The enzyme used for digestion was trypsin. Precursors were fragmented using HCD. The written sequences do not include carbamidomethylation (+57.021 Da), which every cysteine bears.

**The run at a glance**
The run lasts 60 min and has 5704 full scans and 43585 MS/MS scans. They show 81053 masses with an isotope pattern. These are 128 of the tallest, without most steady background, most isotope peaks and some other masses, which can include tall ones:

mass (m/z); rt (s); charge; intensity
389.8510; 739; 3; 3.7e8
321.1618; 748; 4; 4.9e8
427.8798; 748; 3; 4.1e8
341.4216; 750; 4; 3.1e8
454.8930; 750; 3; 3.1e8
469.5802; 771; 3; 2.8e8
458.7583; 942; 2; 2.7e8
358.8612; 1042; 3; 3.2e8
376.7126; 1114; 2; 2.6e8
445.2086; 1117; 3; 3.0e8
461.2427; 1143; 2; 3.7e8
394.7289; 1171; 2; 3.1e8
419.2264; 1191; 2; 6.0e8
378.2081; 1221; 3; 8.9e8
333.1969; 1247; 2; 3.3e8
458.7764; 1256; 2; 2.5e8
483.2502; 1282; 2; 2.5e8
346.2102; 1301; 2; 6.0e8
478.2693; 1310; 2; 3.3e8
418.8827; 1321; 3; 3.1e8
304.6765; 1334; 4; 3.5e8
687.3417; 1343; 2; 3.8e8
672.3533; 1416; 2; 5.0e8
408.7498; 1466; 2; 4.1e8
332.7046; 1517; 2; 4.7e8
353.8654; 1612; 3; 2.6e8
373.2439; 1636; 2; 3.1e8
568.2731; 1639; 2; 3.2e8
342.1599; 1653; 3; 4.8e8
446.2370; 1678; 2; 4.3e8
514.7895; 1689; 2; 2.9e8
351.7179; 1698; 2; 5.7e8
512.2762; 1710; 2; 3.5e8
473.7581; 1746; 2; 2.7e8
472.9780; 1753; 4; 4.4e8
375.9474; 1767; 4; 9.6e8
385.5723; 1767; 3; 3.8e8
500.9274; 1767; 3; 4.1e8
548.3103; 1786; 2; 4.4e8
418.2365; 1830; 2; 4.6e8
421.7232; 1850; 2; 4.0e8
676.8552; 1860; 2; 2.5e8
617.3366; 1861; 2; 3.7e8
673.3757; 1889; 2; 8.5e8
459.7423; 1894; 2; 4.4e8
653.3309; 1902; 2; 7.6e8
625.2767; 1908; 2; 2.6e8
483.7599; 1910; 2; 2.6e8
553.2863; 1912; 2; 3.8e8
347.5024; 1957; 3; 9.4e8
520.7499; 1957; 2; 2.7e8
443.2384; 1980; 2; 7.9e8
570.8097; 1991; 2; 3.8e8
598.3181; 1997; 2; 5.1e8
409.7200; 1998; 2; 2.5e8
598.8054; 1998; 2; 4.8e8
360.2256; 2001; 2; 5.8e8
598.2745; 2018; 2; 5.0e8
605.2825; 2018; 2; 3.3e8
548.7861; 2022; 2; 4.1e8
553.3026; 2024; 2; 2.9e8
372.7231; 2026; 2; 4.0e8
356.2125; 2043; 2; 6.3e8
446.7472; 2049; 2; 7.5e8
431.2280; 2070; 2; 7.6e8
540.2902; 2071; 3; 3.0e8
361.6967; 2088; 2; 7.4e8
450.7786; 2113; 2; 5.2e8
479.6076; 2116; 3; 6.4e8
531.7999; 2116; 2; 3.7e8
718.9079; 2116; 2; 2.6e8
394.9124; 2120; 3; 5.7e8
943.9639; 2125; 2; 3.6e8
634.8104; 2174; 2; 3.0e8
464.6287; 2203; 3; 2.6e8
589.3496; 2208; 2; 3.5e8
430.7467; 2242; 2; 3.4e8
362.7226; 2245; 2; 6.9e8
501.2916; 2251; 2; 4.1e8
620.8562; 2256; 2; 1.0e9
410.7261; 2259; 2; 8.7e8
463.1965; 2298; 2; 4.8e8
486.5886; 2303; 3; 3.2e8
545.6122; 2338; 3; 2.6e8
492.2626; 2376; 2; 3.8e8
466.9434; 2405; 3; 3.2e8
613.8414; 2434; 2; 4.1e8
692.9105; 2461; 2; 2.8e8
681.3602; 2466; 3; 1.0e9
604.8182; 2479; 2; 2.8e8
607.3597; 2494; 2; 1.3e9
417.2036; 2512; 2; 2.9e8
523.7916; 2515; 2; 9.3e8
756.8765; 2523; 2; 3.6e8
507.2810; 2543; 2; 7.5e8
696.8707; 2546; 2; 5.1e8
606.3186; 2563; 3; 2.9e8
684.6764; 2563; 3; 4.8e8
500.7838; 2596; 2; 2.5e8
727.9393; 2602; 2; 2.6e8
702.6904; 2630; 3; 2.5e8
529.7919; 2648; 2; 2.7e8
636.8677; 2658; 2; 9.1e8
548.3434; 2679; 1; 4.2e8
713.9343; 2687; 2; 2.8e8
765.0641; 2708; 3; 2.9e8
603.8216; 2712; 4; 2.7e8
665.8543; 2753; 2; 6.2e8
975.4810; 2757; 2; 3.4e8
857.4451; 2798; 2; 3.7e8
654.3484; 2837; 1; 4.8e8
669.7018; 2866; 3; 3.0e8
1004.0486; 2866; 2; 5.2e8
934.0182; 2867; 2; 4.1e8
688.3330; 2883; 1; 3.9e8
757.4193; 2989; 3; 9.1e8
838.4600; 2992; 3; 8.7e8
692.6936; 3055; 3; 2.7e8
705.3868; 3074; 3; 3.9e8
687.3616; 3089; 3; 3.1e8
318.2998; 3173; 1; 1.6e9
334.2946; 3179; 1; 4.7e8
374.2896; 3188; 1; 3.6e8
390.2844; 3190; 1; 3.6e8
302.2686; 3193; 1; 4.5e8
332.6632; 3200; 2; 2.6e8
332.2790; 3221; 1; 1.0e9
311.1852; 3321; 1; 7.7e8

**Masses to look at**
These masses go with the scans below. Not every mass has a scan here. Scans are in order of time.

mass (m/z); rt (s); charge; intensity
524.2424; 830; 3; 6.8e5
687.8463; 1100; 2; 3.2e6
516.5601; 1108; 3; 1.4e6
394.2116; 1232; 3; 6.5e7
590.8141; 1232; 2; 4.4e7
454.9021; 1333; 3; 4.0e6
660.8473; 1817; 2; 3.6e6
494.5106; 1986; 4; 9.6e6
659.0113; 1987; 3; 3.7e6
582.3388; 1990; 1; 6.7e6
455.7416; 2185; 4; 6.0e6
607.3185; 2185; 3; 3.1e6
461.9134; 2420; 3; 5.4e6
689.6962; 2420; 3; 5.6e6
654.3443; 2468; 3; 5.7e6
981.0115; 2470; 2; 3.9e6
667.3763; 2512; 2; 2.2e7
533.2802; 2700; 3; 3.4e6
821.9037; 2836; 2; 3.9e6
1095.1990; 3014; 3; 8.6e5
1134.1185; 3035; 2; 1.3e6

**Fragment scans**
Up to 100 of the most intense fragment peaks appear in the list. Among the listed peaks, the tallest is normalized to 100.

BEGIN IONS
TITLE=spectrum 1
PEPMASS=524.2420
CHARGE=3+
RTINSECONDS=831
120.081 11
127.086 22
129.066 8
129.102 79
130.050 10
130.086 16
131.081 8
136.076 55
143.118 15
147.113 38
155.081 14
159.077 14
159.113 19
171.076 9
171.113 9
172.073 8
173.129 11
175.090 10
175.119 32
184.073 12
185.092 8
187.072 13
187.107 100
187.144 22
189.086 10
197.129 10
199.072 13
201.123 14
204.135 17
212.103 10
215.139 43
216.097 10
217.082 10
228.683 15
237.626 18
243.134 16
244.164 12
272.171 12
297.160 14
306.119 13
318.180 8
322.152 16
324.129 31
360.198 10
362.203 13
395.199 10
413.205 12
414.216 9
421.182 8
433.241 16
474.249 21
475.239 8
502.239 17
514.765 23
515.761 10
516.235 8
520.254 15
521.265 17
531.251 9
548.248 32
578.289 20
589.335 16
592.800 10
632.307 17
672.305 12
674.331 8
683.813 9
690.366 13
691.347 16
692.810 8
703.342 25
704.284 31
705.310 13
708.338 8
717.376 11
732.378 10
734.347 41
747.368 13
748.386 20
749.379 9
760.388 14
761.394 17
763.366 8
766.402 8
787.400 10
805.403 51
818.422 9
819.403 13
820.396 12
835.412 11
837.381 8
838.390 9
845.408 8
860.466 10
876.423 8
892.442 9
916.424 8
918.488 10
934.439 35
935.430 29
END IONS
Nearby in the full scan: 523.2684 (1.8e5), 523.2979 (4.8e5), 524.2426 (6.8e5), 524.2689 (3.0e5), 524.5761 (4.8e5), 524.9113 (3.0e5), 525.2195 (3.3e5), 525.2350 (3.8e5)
Best candidate: EGHPVTSEPSHPEPA
ID confidence: 99%
Assignments: a2 (159.077) | b2 (187.072) | y2 (187.107) | b3-H2O (306.119) | int. PSH (322.152) | b3 (324.129) | y4-H2O (395.199) | y4 (413.205) | b4 (421.182) | b5-H2O (502.239) | b5 (520.254) | int. PSHPE (548.248) | b13-H2O++ (683.813) | b13++ (692.810) | b7 (708.338) | y7 (734.347) | b8 (837.381) | b9-H2O (916.424) | b9 (934.439)

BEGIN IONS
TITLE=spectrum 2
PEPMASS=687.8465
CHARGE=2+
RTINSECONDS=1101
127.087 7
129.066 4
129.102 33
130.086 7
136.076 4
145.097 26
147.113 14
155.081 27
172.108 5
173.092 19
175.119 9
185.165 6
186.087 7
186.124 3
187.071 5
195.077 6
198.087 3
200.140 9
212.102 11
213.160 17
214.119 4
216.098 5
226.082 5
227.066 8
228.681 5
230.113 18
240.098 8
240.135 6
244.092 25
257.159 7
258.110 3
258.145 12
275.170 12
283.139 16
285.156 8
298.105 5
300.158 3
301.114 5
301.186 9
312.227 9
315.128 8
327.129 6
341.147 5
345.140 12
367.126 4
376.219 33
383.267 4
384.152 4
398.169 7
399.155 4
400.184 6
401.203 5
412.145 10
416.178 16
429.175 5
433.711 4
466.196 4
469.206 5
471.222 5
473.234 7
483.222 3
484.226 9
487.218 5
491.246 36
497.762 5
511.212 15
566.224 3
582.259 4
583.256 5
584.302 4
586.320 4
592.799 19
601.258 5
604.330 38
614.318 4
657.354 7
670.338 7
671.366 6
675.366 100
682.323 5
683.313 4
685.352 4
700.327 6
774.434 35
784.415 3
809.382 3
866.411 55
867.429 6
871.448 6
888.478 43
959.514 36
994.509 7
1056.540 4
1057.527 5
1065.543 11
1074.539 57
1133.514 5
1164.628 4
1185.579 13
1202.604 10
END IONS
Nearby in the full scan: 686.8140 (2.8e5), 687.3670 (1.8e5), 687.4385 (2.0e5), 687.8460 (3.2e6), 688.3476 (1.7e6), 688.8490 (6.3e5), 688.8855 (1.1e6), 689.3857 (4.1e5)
Best candidate: ATQDANVALDTQK
ID confidence: 99%
Assignments: y1-H2O (129.102) | y1-NH3 (130.086) | a2 (145.097) | y1 (147.113) | b2-H2O (155.081) | b2 (173.092) | int. AN (186.087) | int. NV-CO (186.124) | int. DA (187.071) | int. TQ-H2O (212.102) | int. NV (214.119) | int. QD-CO (216.098) | int. TQ (230.113) | int. QD (244.092) | y2-H2O (257.159) | y2-NH3 (258.145) | y2 (275.170) | b3-H2O (283.139) | int. ANV (285.156) | int. ALD (300.158) | int. DAN (301.114) | int. QDA (315.128) | int. TQD-H2O (327.129) | int. TQD (345.140) | y3 (376.219) | b4-H2O (398.169) | b4-NH3 (399.155) | int. DANV (400.184) | int. ALDT (401.203) | b4 (416.178) | int. QDAN (429.175) | b5-H2O (469.206) | y4-H2O (473.234) | b5 (487.218) | y4 (491.246) | y5-H2O (586.320) | y11-H2O++ (592.799) | b6 (601.258) | y5 (604.330) | y6-H2O (657.354) | y6 (675.366) | b7 (700.327) | y7 (774.434) | y8-NH3 (871.448) | y8 (888.478) | y9 (959.514) | y10-H2O (1056.540) | y10 (1074.539) | y11-NH3 (1185.579) | y11 (1202.604)

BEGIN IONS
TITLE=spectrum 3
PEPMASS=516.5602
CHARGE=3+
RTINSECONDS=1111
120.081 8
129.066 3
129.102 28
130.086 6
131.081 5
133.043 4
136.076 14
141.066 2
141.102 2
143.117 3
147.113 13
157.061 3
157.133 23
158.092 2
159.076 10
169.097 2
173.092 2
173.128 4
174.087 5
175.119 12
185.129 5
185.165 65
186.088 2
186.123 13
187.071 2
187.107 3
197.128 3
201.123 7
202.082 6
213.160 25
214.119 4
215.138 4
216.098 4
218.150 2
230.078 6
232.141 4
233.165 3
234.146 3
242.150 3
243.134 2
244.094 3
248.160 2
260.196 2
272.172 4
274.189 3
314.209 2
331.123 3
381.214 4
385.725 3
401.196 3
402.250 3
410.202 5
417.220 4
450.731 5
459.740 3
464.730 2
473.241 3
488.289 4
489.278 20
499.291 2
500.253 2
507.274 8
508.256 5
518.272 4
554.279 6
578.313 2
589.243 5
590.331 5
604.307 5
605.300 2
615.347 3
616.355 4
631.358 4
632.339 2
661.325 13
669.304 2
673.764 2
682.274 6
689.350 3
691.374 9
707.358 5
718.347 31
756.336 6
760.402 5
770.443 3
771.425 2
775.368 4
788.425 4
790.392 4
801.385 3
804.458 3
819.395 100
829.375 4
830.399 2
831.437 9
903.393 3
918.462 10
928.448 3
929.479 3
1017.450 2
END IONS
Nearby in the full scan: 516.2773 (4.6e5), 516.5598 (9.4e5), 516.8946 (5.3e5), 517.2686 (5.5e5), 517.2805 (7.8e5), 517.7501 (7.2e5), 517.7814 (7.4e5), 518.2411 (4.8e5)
Best candidate: AIGECNFSDHGANR
ID confidence: 90%
Assignments: imm(F) (120.081) | imm(C(cam)) (133.043) | a2 (157.133) | y1-NH3 (158.092) | y1 (175.119) | b2 (185.129) | b3 (242.150) | y4 (417.220) | y5 (554.279) | y10++ (589.243) | y6 (669.304) | y12-NH3++ (673.764) | y12++ (682.274) | y7 (756.336) | y9 (1017.450)

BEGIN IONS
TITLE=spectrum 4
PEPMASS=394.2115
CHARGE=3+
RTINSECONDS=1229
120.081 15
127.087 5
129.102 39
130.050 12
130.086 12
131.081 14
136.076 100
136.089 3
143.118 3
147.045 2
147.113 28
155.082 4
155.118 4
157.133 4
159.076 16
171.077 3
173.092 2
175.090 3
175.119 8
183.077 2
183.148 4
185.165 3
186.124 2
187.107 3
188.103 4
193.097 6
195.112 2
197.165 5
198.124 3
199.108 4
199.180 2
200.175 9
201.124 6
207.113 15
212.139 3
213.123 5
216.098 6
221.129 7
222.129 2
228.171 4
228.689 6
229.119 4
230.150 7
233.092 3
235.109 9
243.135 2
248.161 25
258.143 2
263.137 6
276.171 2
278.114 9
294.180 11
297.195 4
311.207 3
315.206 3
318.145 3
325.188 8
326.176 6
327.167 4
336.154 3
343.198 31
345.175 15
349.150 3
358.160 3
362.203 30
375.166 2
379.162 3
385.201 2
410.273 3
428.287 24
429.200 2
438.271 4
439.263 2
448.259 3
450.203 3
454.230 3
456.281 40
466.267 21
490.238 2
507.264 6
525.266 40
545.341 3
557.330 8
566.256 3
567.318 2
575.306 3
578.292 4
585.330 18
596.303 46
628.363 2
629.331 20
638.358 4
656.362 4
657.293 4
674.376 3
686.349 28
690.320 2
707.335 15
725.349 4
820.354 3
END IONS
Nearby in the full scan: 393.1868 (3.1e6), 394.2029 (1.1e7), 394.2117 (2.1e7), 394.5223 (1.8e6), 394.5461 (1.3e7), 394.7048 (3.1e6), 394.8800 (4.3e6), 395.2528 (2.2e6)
Best candidate: KVDLEAYNTK
ID confidence: 99%
Assignments: y1-H2O (129.102) | y1-NH3 (130.086) | imm(Y) (136.076) | y1 (147.113) | y3-NH3++ (173.092) | int. NT-CO (188.103) | a2 (200.175) | int. DL-CO (201.124) | int. AY-CO (207.113) | int. NT (216.098) | b2 (228.171) | int. DL (229.119) | y2-H2O (230.150) | int. AY (235.109) | int. LE (243.135) | y2 (248.161) | y4++ (263.137) | int. YN (278.114) | a3 (315.206) | b3-H2O (325.188) | b3 (343.198) | y3-NH3 (345.175) | int. AYN (349.150) | int. DLE (358.160) | y3 (362.203) | int. YNT (379.162) | a4 (428.287) | int. DLEA (429.200) | b4-H2O (438.271) | b4 (456.281) | y4 (525.266) | a5 (557.330) | b5-H2O (567.318) | y5-H2O (578.292) | b5 (585.330) | y5 (596.303) | a6 (628.363) | b6 (656.362) | y6-H2O (707.335) | y6 (725.349)

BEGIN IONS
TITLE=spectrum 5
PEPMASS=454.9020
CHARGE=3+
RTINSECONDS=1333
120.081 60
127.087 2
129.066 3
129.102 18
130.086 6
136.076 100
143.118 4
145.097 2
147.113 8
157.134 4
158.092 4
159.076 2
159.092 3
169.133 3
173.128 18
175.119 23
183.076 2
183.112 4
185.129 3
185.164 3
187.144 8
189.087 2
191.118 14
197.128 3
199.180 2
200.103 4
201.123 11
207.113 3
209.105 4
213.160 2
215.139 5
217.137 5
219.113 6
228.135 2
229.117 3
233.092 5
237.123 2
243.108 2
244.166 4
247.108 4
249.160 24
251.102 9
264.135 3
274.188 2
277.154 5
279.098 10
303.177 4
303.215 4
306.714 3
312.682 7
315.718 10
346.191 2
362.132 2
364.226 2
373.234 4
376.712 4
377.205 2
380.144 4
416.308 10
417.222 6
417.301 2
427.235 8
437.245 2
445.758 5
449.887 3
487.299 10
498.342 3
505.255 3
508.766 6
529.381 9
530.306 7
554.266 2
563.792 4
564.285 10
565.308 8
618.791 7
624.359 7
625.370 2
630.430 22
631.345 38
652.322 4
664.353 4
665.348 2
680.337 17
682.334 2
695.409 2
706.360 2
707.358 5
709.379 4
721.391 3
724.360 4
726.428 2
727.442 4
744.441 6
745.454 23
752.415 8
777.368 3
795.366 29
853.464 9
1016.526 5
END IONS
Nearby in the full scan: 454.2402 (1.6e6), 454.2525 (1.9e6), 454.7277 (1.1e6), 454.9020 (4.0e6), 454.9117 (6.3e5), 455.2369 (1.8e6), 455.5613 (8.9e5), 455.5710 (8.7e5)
Best candidate: FAQYTGAHAIAGR
ID confidence: 99%
Assignments: imm(F) (120.081) | imm(Y) (136.076) | y1-NH3 (158.092) | y1 (175.119) | a2 (191.118) | b2 (219.113) | y3 (303.177) | y6++ (312.682) | y8++ (376.712) | y9++ (427.235) | y5 (487.299) | y10++ (508.766) | y11-H2O++ (563.792) | y11-NH3++ (564.285) | y6 (624.359) | y8 (752.415) | y9 (853.464) | y10 (1016.526)

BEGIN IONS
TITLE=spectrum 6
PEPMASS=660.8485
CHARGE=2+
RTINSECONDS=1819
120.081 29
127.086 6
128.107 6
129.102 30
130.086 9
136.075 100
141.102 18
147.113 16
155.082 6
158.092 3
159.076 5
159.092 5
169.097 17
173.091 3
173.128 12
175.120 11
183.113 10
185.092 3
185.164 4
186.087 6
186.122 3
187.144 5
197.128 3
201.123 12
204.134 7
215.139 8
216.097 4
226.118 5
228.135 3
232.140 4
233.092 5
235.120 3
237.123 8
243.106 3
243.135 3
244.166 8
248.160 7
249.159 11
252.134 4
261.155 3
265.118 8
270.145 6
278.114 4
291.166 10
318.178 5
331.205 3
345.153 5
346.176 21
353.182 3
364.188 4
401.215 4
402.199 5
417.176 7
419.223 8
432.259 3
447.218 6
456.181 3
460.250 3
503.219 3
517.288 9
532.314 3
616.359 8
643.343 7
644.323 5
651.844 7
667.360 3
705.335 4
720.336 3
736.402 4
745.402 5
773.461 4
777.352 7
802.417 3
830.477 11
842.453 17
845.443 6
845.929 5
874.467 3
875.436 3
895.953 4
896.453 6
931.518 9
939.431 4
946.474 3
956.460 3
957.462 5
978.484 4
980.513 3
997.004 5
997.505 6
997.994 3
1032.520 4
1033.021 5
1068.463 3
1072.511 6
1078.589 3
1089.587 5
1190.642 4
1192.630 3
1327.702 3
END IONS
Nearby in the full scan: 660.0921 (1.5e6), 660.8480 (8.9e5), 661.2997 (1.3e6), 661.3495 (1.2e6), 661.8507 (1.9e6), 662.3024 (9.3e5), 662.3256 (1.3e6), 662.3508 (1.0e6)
Best candidate: QGGFTGGAINAVTK
ID confidence: 99%
Assignments: imm(F) (120.081) | y1-H2O (129.102) | y1-NH3 (130.086) | y1 (147.113) | a2 (158.092) | b2 (186.087) | b3 (243.106) | y2 (248.160) | y5 (532.314) | precursor-H2O++ (651.844) | y9 (830.477) | y10 (931.518) | b11-H2O (956.460) | y11 (1078.589) | y13 (1192.630)
Likely co-fragmented peptide: VTYLPATTTGAYAHTSKENLVQSGK, charge 4, m/z 660.09; its peaks: b2 (201.123) | y2 (204.134) | y3 (291.166) | b3 (364.188) | y4 (419.223) | y8 (874.467) | y10 (1089.587) | y11 (1190.642) | y12 (1327.702)

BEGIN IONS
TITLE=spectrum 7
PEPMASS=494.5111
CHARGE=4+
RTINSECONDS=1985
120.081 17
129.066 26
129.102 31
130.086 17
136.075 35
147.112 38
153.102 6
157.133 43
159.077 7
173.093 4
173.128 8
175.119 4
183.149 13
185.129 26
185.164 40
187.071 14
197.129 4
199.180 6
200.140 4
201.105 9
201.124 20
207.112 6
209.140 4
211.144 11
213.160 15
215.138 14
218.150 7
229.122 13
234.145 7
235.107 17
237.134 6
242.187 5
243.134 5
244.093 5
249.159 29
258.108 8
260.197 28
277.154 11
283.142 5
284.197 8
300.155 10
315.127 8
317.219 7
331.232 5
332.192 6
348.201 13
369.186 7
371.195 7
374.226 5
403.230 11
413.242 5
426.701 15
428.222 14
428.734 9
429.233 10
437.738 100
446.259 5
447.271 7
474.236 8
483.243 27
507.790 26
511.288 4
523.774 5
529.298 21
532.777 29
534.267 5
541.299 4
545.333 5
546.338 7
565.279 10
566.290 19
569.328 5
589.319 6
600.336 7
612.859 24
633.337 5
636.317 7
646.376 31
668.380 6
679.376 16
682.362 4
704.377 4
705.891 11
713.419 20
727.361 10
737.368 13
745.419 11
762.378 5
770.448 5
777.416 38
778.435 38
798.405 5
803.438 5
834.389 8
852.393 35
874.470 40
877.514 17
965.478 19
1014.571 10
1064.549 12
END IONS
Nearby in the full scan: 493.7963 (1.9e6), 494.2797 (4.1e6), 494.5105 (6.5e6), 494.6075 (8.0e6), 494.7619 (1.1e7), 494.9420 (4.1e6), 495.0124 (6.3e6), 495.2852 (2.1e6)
Best candidate: ALVEAGADAIVIDTAHGHSK
ID confidence: 99%
Assignments: y1-H2O (129.102) | y1-NH3 (130.086) | y1 (147.112) | a2 (157.133) | b2 (185.129) | y2 (234.145) | int. GAD (244.093) | int. EAG (258.108) | y5++ (283.142) | b3 (284.197) | int. VEA (300.155) | int. AGAD (315.127) | y7++ (369.186) | b4 (413.242) | y8++ (426.701) | y4 (428.222) | int. VIDT (429.233) | y9-H2O++ (474.236) | y9++ (483.243) | y10-H2O++ (523.774) | y10++ (532.777) | b6 (541.299) | y5 (565.279) | y11++ (589.319) | y6 (636.317) | y13++ (682.362) | b8 (727.361) | y7 (737.368) | b9 (798.405) | y8-H2O (834.389) | y8 (852.393) | y9 (965.478) | y10 (1064.549)

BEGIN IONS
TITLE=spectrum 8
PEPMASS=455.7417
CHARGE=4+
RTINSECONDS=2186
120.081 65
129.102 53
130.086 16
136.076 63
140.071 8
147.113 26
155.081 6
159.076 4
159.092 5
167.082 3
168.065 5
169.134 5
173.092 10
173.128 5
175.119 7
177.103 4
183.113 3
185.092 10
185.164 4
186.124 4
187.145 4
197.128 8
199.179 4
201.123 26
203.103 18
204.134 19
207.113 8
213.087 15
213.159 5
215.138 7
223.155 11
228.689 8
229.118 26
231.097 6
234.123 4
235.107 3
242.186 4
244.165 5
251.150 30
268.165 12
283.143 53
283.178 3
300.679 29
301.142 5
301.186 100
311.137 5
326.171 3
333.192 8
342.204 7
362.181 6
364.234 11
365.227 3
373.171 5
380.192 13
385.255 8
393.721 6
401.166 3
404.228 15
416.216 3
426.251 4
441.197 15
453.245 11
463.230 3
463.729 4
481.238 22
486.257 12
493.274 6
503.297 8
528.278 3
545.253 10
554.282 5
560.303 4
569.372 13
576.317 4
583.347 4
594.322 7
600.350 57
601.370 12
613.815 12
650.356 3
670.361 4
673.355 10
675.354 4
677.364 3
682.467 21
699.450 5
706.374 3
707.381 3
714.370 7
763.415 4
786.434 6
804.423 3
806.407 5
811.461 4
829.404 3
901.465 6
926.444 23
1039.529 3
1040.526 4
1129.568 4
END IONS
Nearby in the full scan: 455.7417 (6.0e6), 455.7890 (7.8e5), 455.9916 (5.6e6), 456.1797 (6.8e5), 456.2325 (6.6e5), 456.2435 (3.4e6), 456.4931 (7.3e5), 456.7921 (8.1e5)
Best candidate: TELHIPDLDLKEDPGK
ID confidence: 99%
Assignments: y1-H2O (129.102) | y1-NH3 (130.086) | y1 (147.113) | y2-H2O (186.124) | a2 (203.103) | y2 (204.134) | b2-H2O (213.087) | b2 (231.097) | y3-H2O (283.178) | y3 (301.186) | b3-H2O (326.171) | int. LDL (342.204) | int. ELH-H2O (362.181) | int. LHI (364.234) | int. KED (373.171) | int. ELH (380.192) | y7++ (393.721) | y4 (416.216) | int. PDLD (441.197) | a4 (453.245) | b4-H2O (463.230) | b4 (481.238) | int. DLKE (486.257) | int. ELHI (493.274) | y5 (545.253) | int. PDLDL (554.282) | b5-H2O (576.317) | b5 (594.322) | y11++ (613.815) | y12++ (670.361) | y6 (673.355) | y7 (786.434) | b7 (806.407) | y8 (901.465) | y10 (1129.568)

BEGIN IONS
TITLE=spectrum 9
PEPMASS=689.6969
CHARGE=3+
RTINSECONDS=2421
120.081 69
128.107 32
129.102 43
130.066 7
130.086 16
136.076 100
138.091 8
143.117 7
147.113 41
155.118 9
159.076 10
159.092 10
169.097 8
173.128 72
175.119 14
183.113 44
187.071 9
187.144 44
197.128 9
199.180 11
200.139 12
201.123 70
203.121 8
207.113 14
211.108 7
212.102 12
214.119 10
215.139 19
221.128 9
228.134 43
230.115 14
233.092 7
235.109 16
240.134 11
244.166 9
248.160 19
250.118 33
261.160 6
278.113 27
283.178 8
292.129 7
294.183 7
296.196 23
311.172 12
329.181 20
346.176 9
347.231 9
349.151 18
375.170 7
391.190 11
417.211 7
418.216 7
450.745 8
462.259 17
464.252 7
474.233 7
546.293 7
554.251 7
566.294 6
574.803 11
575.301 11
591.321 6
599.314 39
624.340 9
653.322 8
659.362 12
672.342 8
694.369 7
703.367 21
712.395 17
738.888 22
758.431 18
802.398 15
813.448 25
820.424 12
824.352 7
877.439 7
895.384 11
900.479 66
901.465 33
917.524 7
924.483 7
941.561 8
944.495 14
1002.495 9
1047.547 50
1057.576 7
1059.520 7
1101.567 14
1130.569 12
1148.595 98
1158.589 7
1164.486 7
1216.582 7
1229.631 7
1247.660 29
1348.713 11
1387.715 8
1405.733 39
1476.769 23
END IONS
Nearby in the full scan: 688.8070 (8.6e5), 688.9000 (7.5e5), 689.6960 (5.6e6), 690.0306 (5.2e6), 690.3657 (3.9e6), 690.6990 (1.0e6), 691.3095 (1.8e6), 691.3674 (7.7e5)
Best candidate: VTLNYAGTVTFSTLHDVTK
ID confidence: 99%
Assignments: imm(F) (120.081) | y1-H2O (129.102) | y1-NH3 (130.086) | imm(Y) (136.076) | y1 (147.113) | int. GT (159.076) | a2 (173.128) | b2-H2O (183.113) | int. TL-CO (187.144) | int. TL-H2O (197.128) | int. LN-CO (200.139) | b2 (201.123) | int. YA-CO (207.113) | int. AGT-H2O (212.102) | int. TL (215.139) | int. LN (228.134) | int. AGT (230.115) | int. YA (235.109) | y2 (248.160) | int. NY-CO (250.118) | int. NY (278.113) | int. YAG (292.129) | b3-H2O (296.196) | int. TLN-H2O (311.172) | int. TLN (329.181) | y3 (347.231) | int. NYA (349.151) | y8++ (450.745) | y4 (462.259) | y10++ (574.803) | y10++ iso1 (575.301) | y5 (599.314) | y11++ (624.340) | y13-H2O++ (694.369) | y13++ (703.367) | y6 (712.395) | y14++ (738.888) | y7 (813.448) | b8 (820.424) | y16++ (877.439) | y8 (900.479) | y9 (1047.547) | y10 (1148.595) | y11 (1247.660) | y12 (1348.713) | y13-H2O (1387.715) | y13 (1405.733) | y14 (1476.769)

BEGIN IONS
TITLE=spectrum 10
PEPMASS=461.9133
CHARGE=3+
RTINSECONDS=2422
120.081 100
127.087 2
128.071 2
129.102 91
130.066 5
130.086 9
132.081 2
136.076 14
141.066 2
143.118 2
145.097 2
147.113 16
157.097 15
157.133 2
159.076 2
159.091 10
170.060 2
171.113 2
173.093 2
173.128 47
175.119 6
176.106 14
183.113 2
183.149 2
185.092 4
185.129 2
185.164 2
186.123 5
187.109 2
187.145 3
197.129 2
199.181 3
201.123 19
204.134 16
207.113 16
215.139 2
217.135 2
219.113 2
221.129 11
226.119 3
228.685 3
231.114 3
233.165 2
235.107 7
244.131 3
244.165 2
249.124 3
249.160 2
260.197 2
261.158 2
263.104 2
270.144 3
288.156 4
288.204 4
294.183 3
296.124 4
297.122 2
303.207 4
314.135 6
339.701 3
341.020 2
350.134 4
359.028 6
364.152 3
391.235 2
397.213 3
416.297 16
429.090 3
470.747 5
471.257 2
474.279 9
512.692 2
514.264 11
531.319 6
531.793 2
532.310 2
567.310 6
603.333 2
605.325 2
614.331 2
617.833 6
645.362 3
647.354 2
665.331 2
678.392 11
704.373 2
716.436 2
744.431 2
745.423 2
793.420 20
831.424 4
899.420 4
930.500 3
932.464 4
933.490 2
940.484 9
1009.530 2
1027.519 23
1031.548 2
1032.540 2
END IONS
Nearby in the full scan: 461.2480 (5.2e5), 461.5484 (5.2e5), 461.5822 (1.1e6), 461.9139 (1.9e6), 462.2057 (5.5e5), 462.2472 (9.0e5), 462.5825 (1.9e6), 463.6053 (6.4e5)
Best candidate: GVSLSFDFDIRK
ID confidence: 99%
Assignments: imm(F) (120.081) | a2 (129.102) | y1-NH3 (130.086) | y1 (147.113) | b2 (157.097) | int. SL-CO (173.128) | int. SL-H2O (183.113) | int. VS (187.109) | int. SL (201.123) | int. SF-CO (207.113) | b3-H2O (226.119) | int. SF (235.107) | b3 (244.131) | int. FD (263.104) | int. SLS-H2O (270.144) | int. SLS (288.156) | y5++ (339.701) | int. SFD (350.134) | y6++ (397.213) | y3 (416.297) | y7++ (470.747) | y8++ (514.264) | y4 (531.319) | y5 (678.392) | y6 (793.420) | y7 (940.484) | y8 (1027.519)

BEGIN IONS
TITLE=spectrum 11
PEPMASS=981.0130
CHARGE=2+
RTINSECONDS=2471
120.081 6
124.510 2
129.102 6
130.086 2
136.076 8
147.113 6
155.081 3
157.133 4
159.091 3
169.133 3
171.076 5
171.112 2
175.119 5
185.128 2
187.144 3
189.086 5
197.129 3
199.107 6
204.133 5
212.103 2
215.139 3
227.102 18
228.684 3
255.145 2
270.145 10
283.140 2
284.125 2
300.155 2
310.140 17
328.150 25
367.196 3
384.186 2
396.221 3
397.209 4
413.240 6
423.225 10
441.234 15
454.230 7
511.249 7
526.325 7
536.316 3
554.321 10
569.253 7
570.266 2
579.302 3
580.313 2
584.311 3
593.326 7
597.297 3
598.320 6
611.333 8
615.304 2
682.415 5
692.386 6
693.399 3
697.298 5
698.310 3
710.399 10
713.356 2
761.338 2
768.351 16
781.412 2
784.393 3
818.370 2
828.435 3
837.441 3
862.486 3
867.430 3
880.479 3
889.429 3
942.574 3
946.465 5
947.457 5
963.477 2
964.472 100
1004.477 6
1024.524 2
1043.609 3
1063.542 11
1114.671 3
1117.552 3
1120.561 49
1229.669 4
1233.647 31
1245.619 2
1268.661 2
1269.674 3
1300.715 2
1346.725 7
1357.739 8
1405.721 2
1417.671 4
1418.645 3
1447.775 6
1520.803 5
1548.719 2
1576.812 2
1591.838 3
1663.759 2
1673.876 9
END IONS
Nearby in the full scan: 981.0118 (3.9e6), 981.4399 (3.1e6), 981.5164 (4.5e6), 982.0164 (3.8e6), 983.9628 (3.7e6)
Best candidate: STVPETILGVPVAQDSYGK
ID confidence: 99%
Assignments: y1-H2O (129.102) | y1-NH3 (130.086) | imm(Y) (136.076) | y1 (147.113) | int. VP-CO (169.133) | b2-H2O (171.076) | int. LG (171.112) | int. TI-CO (187.144) | b2 (189.086) | int. VP (197.129) | int. PE-CO (199.107) | y2 (204.133) | int. TI (215.139) | int. PE (227.102) | b3-H2O (270.145) | int. PET-H2O (310.140) | int. PET (328.150) | y3 (367.196) | int. PVAQ (396.221) | int. PETI (441.234) | y4 (454.230) | int. PVAQD (511.249) | int. PETIL (554.321) | y5 (569.253) | b6 (615.304) | y7 (768.351) | y16-H2O++ (828.435) | y16++ (837.441) | y8 (867.430) | b9-H2O (880.479) | y9-H2O (946.465) | y9-NH3 (947.457) | y9 (964.472) | y10 (1063.542) | y11 (1120.561) | y12 (1233.647) | y13 (1346.725) | y14 (1447.775) | y15 (1576.812) | y16 (1673.876)

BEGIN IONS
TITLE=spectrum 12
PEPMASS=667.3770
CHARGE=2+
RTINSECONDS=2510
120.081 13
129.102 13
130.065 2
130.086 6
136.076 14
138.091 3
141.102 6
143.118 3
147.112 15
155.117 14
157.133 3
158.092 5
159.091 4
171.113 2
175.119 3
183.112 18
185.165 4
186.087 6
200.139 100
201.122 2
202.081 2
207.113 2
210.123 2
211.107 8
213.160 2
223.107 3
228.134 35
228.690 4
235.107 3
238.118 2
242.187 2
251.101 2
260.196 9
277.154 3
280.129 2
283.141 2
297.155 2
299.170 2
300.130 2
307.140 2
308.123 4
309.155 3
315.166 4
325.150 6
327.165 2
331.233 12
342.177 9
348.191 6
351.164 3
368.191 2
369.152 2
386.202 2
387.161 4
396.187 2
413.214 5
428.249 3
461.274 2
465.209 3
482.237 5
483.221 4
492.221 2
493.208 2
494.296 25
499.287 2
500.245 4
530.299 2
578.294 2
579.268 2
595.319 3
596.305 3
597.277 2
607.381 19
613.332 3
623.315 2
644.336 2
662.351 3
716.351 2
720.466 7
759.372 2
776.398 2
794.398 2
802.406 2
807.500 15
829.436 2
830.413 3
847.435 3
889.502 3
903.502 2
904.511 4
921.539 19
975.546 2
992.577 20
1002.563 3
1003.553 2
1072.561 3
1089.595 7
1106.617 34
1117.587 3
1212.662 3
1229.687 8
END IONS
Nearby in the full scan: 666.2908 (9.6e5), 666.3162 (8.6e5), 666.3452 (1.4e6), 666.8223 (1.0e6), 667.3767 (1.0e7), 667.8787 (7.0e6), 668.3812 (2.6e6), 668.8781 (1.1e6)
Best candidate: NLNANSIIYALK
ID confidence: 99%
Assignments: y1-H2O (129.102) | y1-NH3 (130.086) | imm(Y) (136.076) | y1 (147.112) | int. NA-CO (158.092) | int. SI-H2O (183.112) | int. NA (186.087) | a2 (200.139) | int. SI (201.122) | int. NS (202.081) | int. YA-CO (207.113) | b2-H2O (210.123) | b2-NH3 (211.107) | b2 (228.134) | int. YA (235.107) | y2-H2O (242.187) | y2 (260.196) | int. IY (277.154) | int. NSI-H2O (297.155) | int. LNA (299.170) | int. NAN (300.130) | int. NSI (315.166) | b3-NH3 (325.150) | y3 (331.233) | b3 (342.177) | int. IYA (348.191) | int. ANSI (386.202) | int. NANS (387.161) | b4-NH3 (396.187) | b4 (413.214) | int. NSII (428.249) | y8++ (461.274) | y4 (494.296) | y5 (607.381) | y6 (720.466) | y7 (807.500) | y8-NH3 (904.511) | y8 (921.539) | y9-NH3 (975.546) | y9 (992.577) | y10-NH3 (1089.595) | y10 (1106.617)

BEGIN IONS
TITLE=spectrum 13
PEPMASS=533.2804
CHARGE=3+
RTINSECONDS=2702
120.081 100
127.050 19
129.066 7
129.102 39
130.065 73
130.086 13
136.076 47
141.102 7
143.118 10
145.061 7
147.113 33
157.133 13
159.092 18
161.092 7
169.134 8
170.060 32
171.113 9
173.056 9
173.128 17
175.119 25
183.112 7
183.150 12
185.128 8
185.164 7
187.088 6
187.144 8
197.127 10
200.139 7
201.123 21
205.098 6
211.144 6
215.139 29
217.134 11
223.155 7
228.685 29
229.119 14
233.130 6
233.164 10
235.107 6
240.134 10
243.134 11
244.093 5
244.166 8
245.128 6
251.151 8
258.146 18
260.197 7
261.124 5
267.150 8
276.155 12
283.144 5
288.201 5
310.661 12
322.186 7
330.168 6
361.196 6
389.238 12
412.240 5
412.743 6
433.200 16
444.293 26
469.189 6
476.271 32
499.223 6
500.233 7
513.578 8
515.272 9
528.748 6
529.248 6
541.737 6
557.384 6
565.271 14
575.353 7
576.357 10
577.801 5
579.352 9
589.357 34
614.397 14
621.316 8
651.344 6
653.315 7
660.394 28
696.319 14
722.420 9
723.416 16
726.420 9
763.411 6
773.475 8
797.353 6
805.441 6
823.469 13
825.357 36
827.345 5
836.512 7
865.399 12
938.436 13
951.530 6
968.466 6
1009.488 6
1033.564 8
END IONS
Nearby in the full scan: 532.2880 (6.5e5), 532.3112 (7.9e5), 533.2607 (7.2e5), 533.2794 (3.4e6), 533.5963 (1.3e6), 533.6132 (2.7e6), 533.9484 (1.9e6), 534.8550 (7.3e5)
Best candidate: GDALHAMELALSLEK
ID confidence: 99%
Assignments: y1-H2O (129.102) | y1-NH3 (130.086) | a2 (145.061) | y1 (147.113) | b2 (173.056) | b3 (244.093) | y2-H2O (258.146) | y2 (276.155) | b6++ (283.144) | y6-NH3++ (322.186) | int. SLE (330.168) | y3 (389.238) | int. HAME (469.189) | y4 (476.271) | b6 (565.271) | y5 (589.357) | y6 (660.394) | b7 (696.319) | y7 (773.475) | b8 (825.357) | b9 (938.436) | b10 (1009.488) | y9 (1033.564)

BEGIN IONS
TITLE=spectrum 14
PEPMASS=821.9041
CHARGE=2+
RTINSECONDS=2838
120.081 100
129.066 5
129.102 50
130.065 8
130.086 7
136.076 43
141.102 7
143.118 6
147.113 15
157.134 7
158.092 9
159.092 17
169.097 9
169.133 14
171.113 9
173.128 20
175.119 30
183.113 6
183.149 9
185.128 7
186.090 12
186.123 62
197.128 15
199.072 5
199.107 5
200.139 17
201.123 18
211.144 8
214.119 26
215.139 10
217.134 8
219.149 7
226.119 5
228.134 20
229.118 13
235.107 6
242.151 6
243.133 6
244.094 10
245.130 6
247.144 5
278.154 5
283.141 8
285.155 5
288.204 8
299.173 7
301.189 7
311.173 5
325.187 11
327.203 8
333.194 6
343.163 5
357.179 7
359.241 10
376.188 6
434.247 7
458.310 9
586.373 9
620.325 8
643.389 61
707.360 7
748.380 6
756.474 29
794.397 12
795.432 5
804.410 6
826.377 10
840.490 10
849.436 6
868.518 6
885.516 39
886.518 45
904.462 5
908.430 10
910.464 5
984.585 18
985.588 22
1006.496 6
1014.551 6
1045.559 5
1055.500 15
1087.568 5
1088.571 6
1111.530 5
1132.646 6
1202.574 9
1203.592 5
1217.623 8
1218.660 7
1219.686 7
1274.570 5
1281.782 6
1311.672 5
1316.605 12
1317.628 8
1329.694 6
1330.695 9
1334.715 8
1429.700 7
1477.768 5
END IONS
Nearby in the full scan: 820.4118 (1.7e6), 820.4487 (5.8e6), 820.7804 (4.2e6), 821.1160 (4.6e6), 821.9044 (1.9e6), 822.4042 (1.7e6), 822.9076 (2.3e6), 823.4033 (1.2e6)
Best candidate: NVLNFFNSSWGVMK
ID confidence: 99%
Assignments: imm(F) (120.081) | y1-H2O (129.102) | y1-NH3 (130.086) | y1 (147.113) | imm(W) (159.092) | a2 (186.123) | b2 (214.119) | y2 (278.154) | b3 (327.203) | y4 (434.247) | y5 (620.325) | y6 (707.360) | y7 (794.397) | b7 (849.436) | y8 (908.430) | y9 (1055.500) | y10 (1202.574) | y11 (1316.605) | y12 (1429.700)
Likely co-fragmented peptide: GKFPVQLENIDSFVELGQVALR, charge 3, m/z 820.45; its peaks: y1 (175.119) | y2 (288.204) | b3 (333.194) | y3 (359.241) | y4 (458.310) | y5 (586.373) | y6 (643.389) | y7 (756.474) | y8 (885.516) | y9 (984.585)

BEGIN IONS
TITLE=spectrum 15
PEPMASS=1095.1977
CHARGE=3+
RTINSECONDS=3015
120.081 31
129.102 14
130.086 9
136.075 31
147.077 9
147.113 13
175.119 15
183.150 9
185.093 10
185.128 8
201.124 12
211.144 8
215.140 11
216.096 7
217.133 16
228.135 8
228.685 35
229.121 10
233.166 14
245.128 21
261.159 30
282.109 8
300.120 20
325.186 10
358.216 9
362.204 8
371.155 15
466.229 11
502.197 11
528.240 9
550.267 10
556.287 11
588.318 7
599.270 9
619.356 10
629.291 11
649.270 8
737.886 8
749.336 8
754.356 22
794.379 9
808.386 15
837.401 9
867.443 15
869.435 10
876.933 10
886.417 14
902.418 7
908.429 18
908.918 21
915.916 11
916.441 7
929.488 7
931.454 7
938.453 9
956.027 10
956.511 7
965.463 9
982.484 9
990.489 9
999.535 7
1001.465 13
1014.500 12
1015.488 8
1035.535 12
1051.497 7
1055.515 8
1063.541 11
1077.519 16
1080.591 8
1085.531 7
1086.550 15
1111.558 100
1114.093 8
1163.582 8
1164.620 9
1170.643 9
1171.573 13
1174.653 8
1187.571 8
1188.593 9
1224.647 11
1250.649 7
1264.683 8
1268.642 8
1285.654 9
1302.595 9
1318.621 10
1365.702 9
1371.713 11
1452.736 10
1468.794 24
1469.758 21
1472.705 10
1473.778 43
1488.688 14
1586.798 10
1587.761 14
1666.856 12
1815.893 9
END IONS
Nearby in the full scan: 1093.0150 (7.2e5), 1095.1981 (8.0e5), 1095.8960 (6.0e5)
Best candidate: LDPSDAMFVDVIHTDSAPFIPFLGFGMSQK isolated at M+1
ID confidence: 90%
Assignments: imm(F) (120.081) | y1-H2O (129.102) | y1-NH3 (130.086) | y1 (147.113) | a2 (201.124) | b2 (229.121) | int. DPS-H2O (282.109) | int. DPS (300.120) | int. PFI (358.216) | y3 (362.204) | int. PSDA (371.155) | int. PSDAM (502.197) | b5 (528.240) | y5 (550.267) | y10++ (556.287) | b6 (599.270) | int. PSDAMF (649.270) | y7 (754.356) | y8 (867.443) | y18++ (990.489) | y9 (1014.500) | b20-H2O++ (1077.519) | y10 (1111.558) | y11 (1224.647) | y23-NH3++ (1268.642) | y12 (1371.713) | y13 (1468.794)

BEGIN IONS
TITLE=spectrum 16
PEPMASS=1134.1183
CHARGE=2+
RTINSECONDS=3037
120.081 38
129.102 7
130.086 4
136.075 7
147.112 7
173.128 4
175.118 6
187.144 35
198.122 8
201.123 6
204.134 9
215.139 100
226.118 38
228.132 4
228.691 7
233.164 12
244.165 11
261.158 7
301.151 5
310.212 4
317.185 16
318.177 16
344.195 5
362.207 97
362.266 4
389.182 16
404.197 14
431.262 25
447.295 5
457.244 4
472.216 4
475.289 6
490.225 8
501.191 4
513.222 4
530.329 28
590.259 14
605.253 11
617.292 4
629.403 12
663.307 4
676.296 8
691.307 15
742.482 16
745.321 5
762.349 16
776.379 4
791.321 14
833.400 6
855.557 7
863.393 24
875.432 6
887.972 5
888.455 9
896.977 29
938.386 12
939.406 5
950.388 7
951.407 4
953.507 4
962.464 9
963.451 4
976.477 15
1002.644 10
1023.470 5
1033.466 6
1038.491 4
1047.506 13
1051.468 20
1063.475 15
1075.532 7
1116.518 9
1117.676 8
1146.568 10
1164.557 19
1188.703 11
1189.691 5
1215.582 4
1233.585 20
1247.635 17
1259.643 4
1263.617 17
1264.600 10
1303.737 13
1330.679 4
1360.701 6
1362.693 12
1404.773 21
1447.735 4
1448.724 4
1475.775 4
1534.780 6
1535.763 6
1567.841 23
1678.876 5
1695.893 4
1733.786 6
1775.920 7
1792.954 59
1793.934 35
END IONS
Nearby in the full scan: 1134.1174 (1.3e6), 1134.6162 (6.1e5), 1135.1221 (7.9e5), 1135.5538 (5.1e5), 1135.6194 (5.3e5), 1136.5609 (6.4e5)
Best candidate: TLFLPQYTDADFILVVLNGK
ID confidence: 99%
Assignments: imm(F) (120.081) | y1-H2O (129.102) | y1-NH3 (130.086) | imm(Y) (136.075) | y1 (147.112) | a2 (187.144) | int. PQ-CO (198.122) | y2 (204.134) | b2 (215.139) | int. PQ (226.118) | int. LN (228.132) | int. LF-CO (233.164) | int. LF (261.158) | y3-NH3 (301.151) | y3 (318.177) | b3-H2O (344.195) | b3 (362.207) | int. PQY (389.182) | y4 (431.262) | a4 (447.295) | b4 (475.289) | y5 (530.329) | int. PQYTD (605.253) | y6 (629.403) | int. PQYTDA (676.296) | y7 (742.482) | y8 (855.557) | y16-H2O++ (887.972) | y16-NH3++ (888.455) | y16++ (896.977) | y17++ (953.507) | y9 (1002.644) | y10 (1117.676) | y11 (1188.703) | y12 (1303.737) | y13 (1404.773) | y14 (1567.841) | y15-NH3 (1678.876) | y15 (1695.893) | y16-NH3 (1775.920) | y16 (1792.954)

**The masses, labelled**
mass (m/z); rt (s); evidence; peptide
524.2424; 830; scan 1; EGHPVTSEPSHPEPA
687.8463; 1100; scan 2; ATQDANVALDTQK
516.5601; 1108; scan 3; AIGECNFSDHGANR
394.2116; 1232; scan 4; KVDLEAYNTK
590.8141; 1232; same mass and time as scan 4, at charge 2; KVDLEAYNTK
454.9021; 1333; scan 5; FAQYTGAHAIAGR
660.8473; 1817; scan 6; QGGFTGGAINAVTK
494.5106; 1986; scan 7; ALVEAGADAIVIDTAHGHSK
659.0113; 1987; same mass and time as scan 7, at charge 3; ALVEAGADAIVIDTAHGHSK
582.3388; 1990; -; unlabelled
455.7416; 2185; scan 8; TELHIPDLDLKEDPGK
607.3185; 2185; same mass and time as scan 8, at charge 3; TELHIPDLDLKEDPGK
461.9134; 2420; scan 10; GVSLSFDFDIRK
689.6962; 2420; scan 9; VTLNYAGTVTFSTLHDVTK
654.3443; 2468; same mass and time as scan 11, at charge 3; STVPETILGVPVAQDSYGK
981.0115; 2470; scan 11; STVPETILGVPVAQDSYGK
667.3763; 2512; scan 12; NLNANSIIYALK
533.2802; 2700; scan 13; GDALHAMELALSLEK
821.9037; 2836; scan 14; NVLNFFNSSWGVMK
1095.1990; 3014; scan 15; LDPSDAMFVDVIHTDSAPFIPFLGFGMSQK isolated at M+1
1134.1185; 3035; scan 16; TLFLPQYTDADFILVVLNGK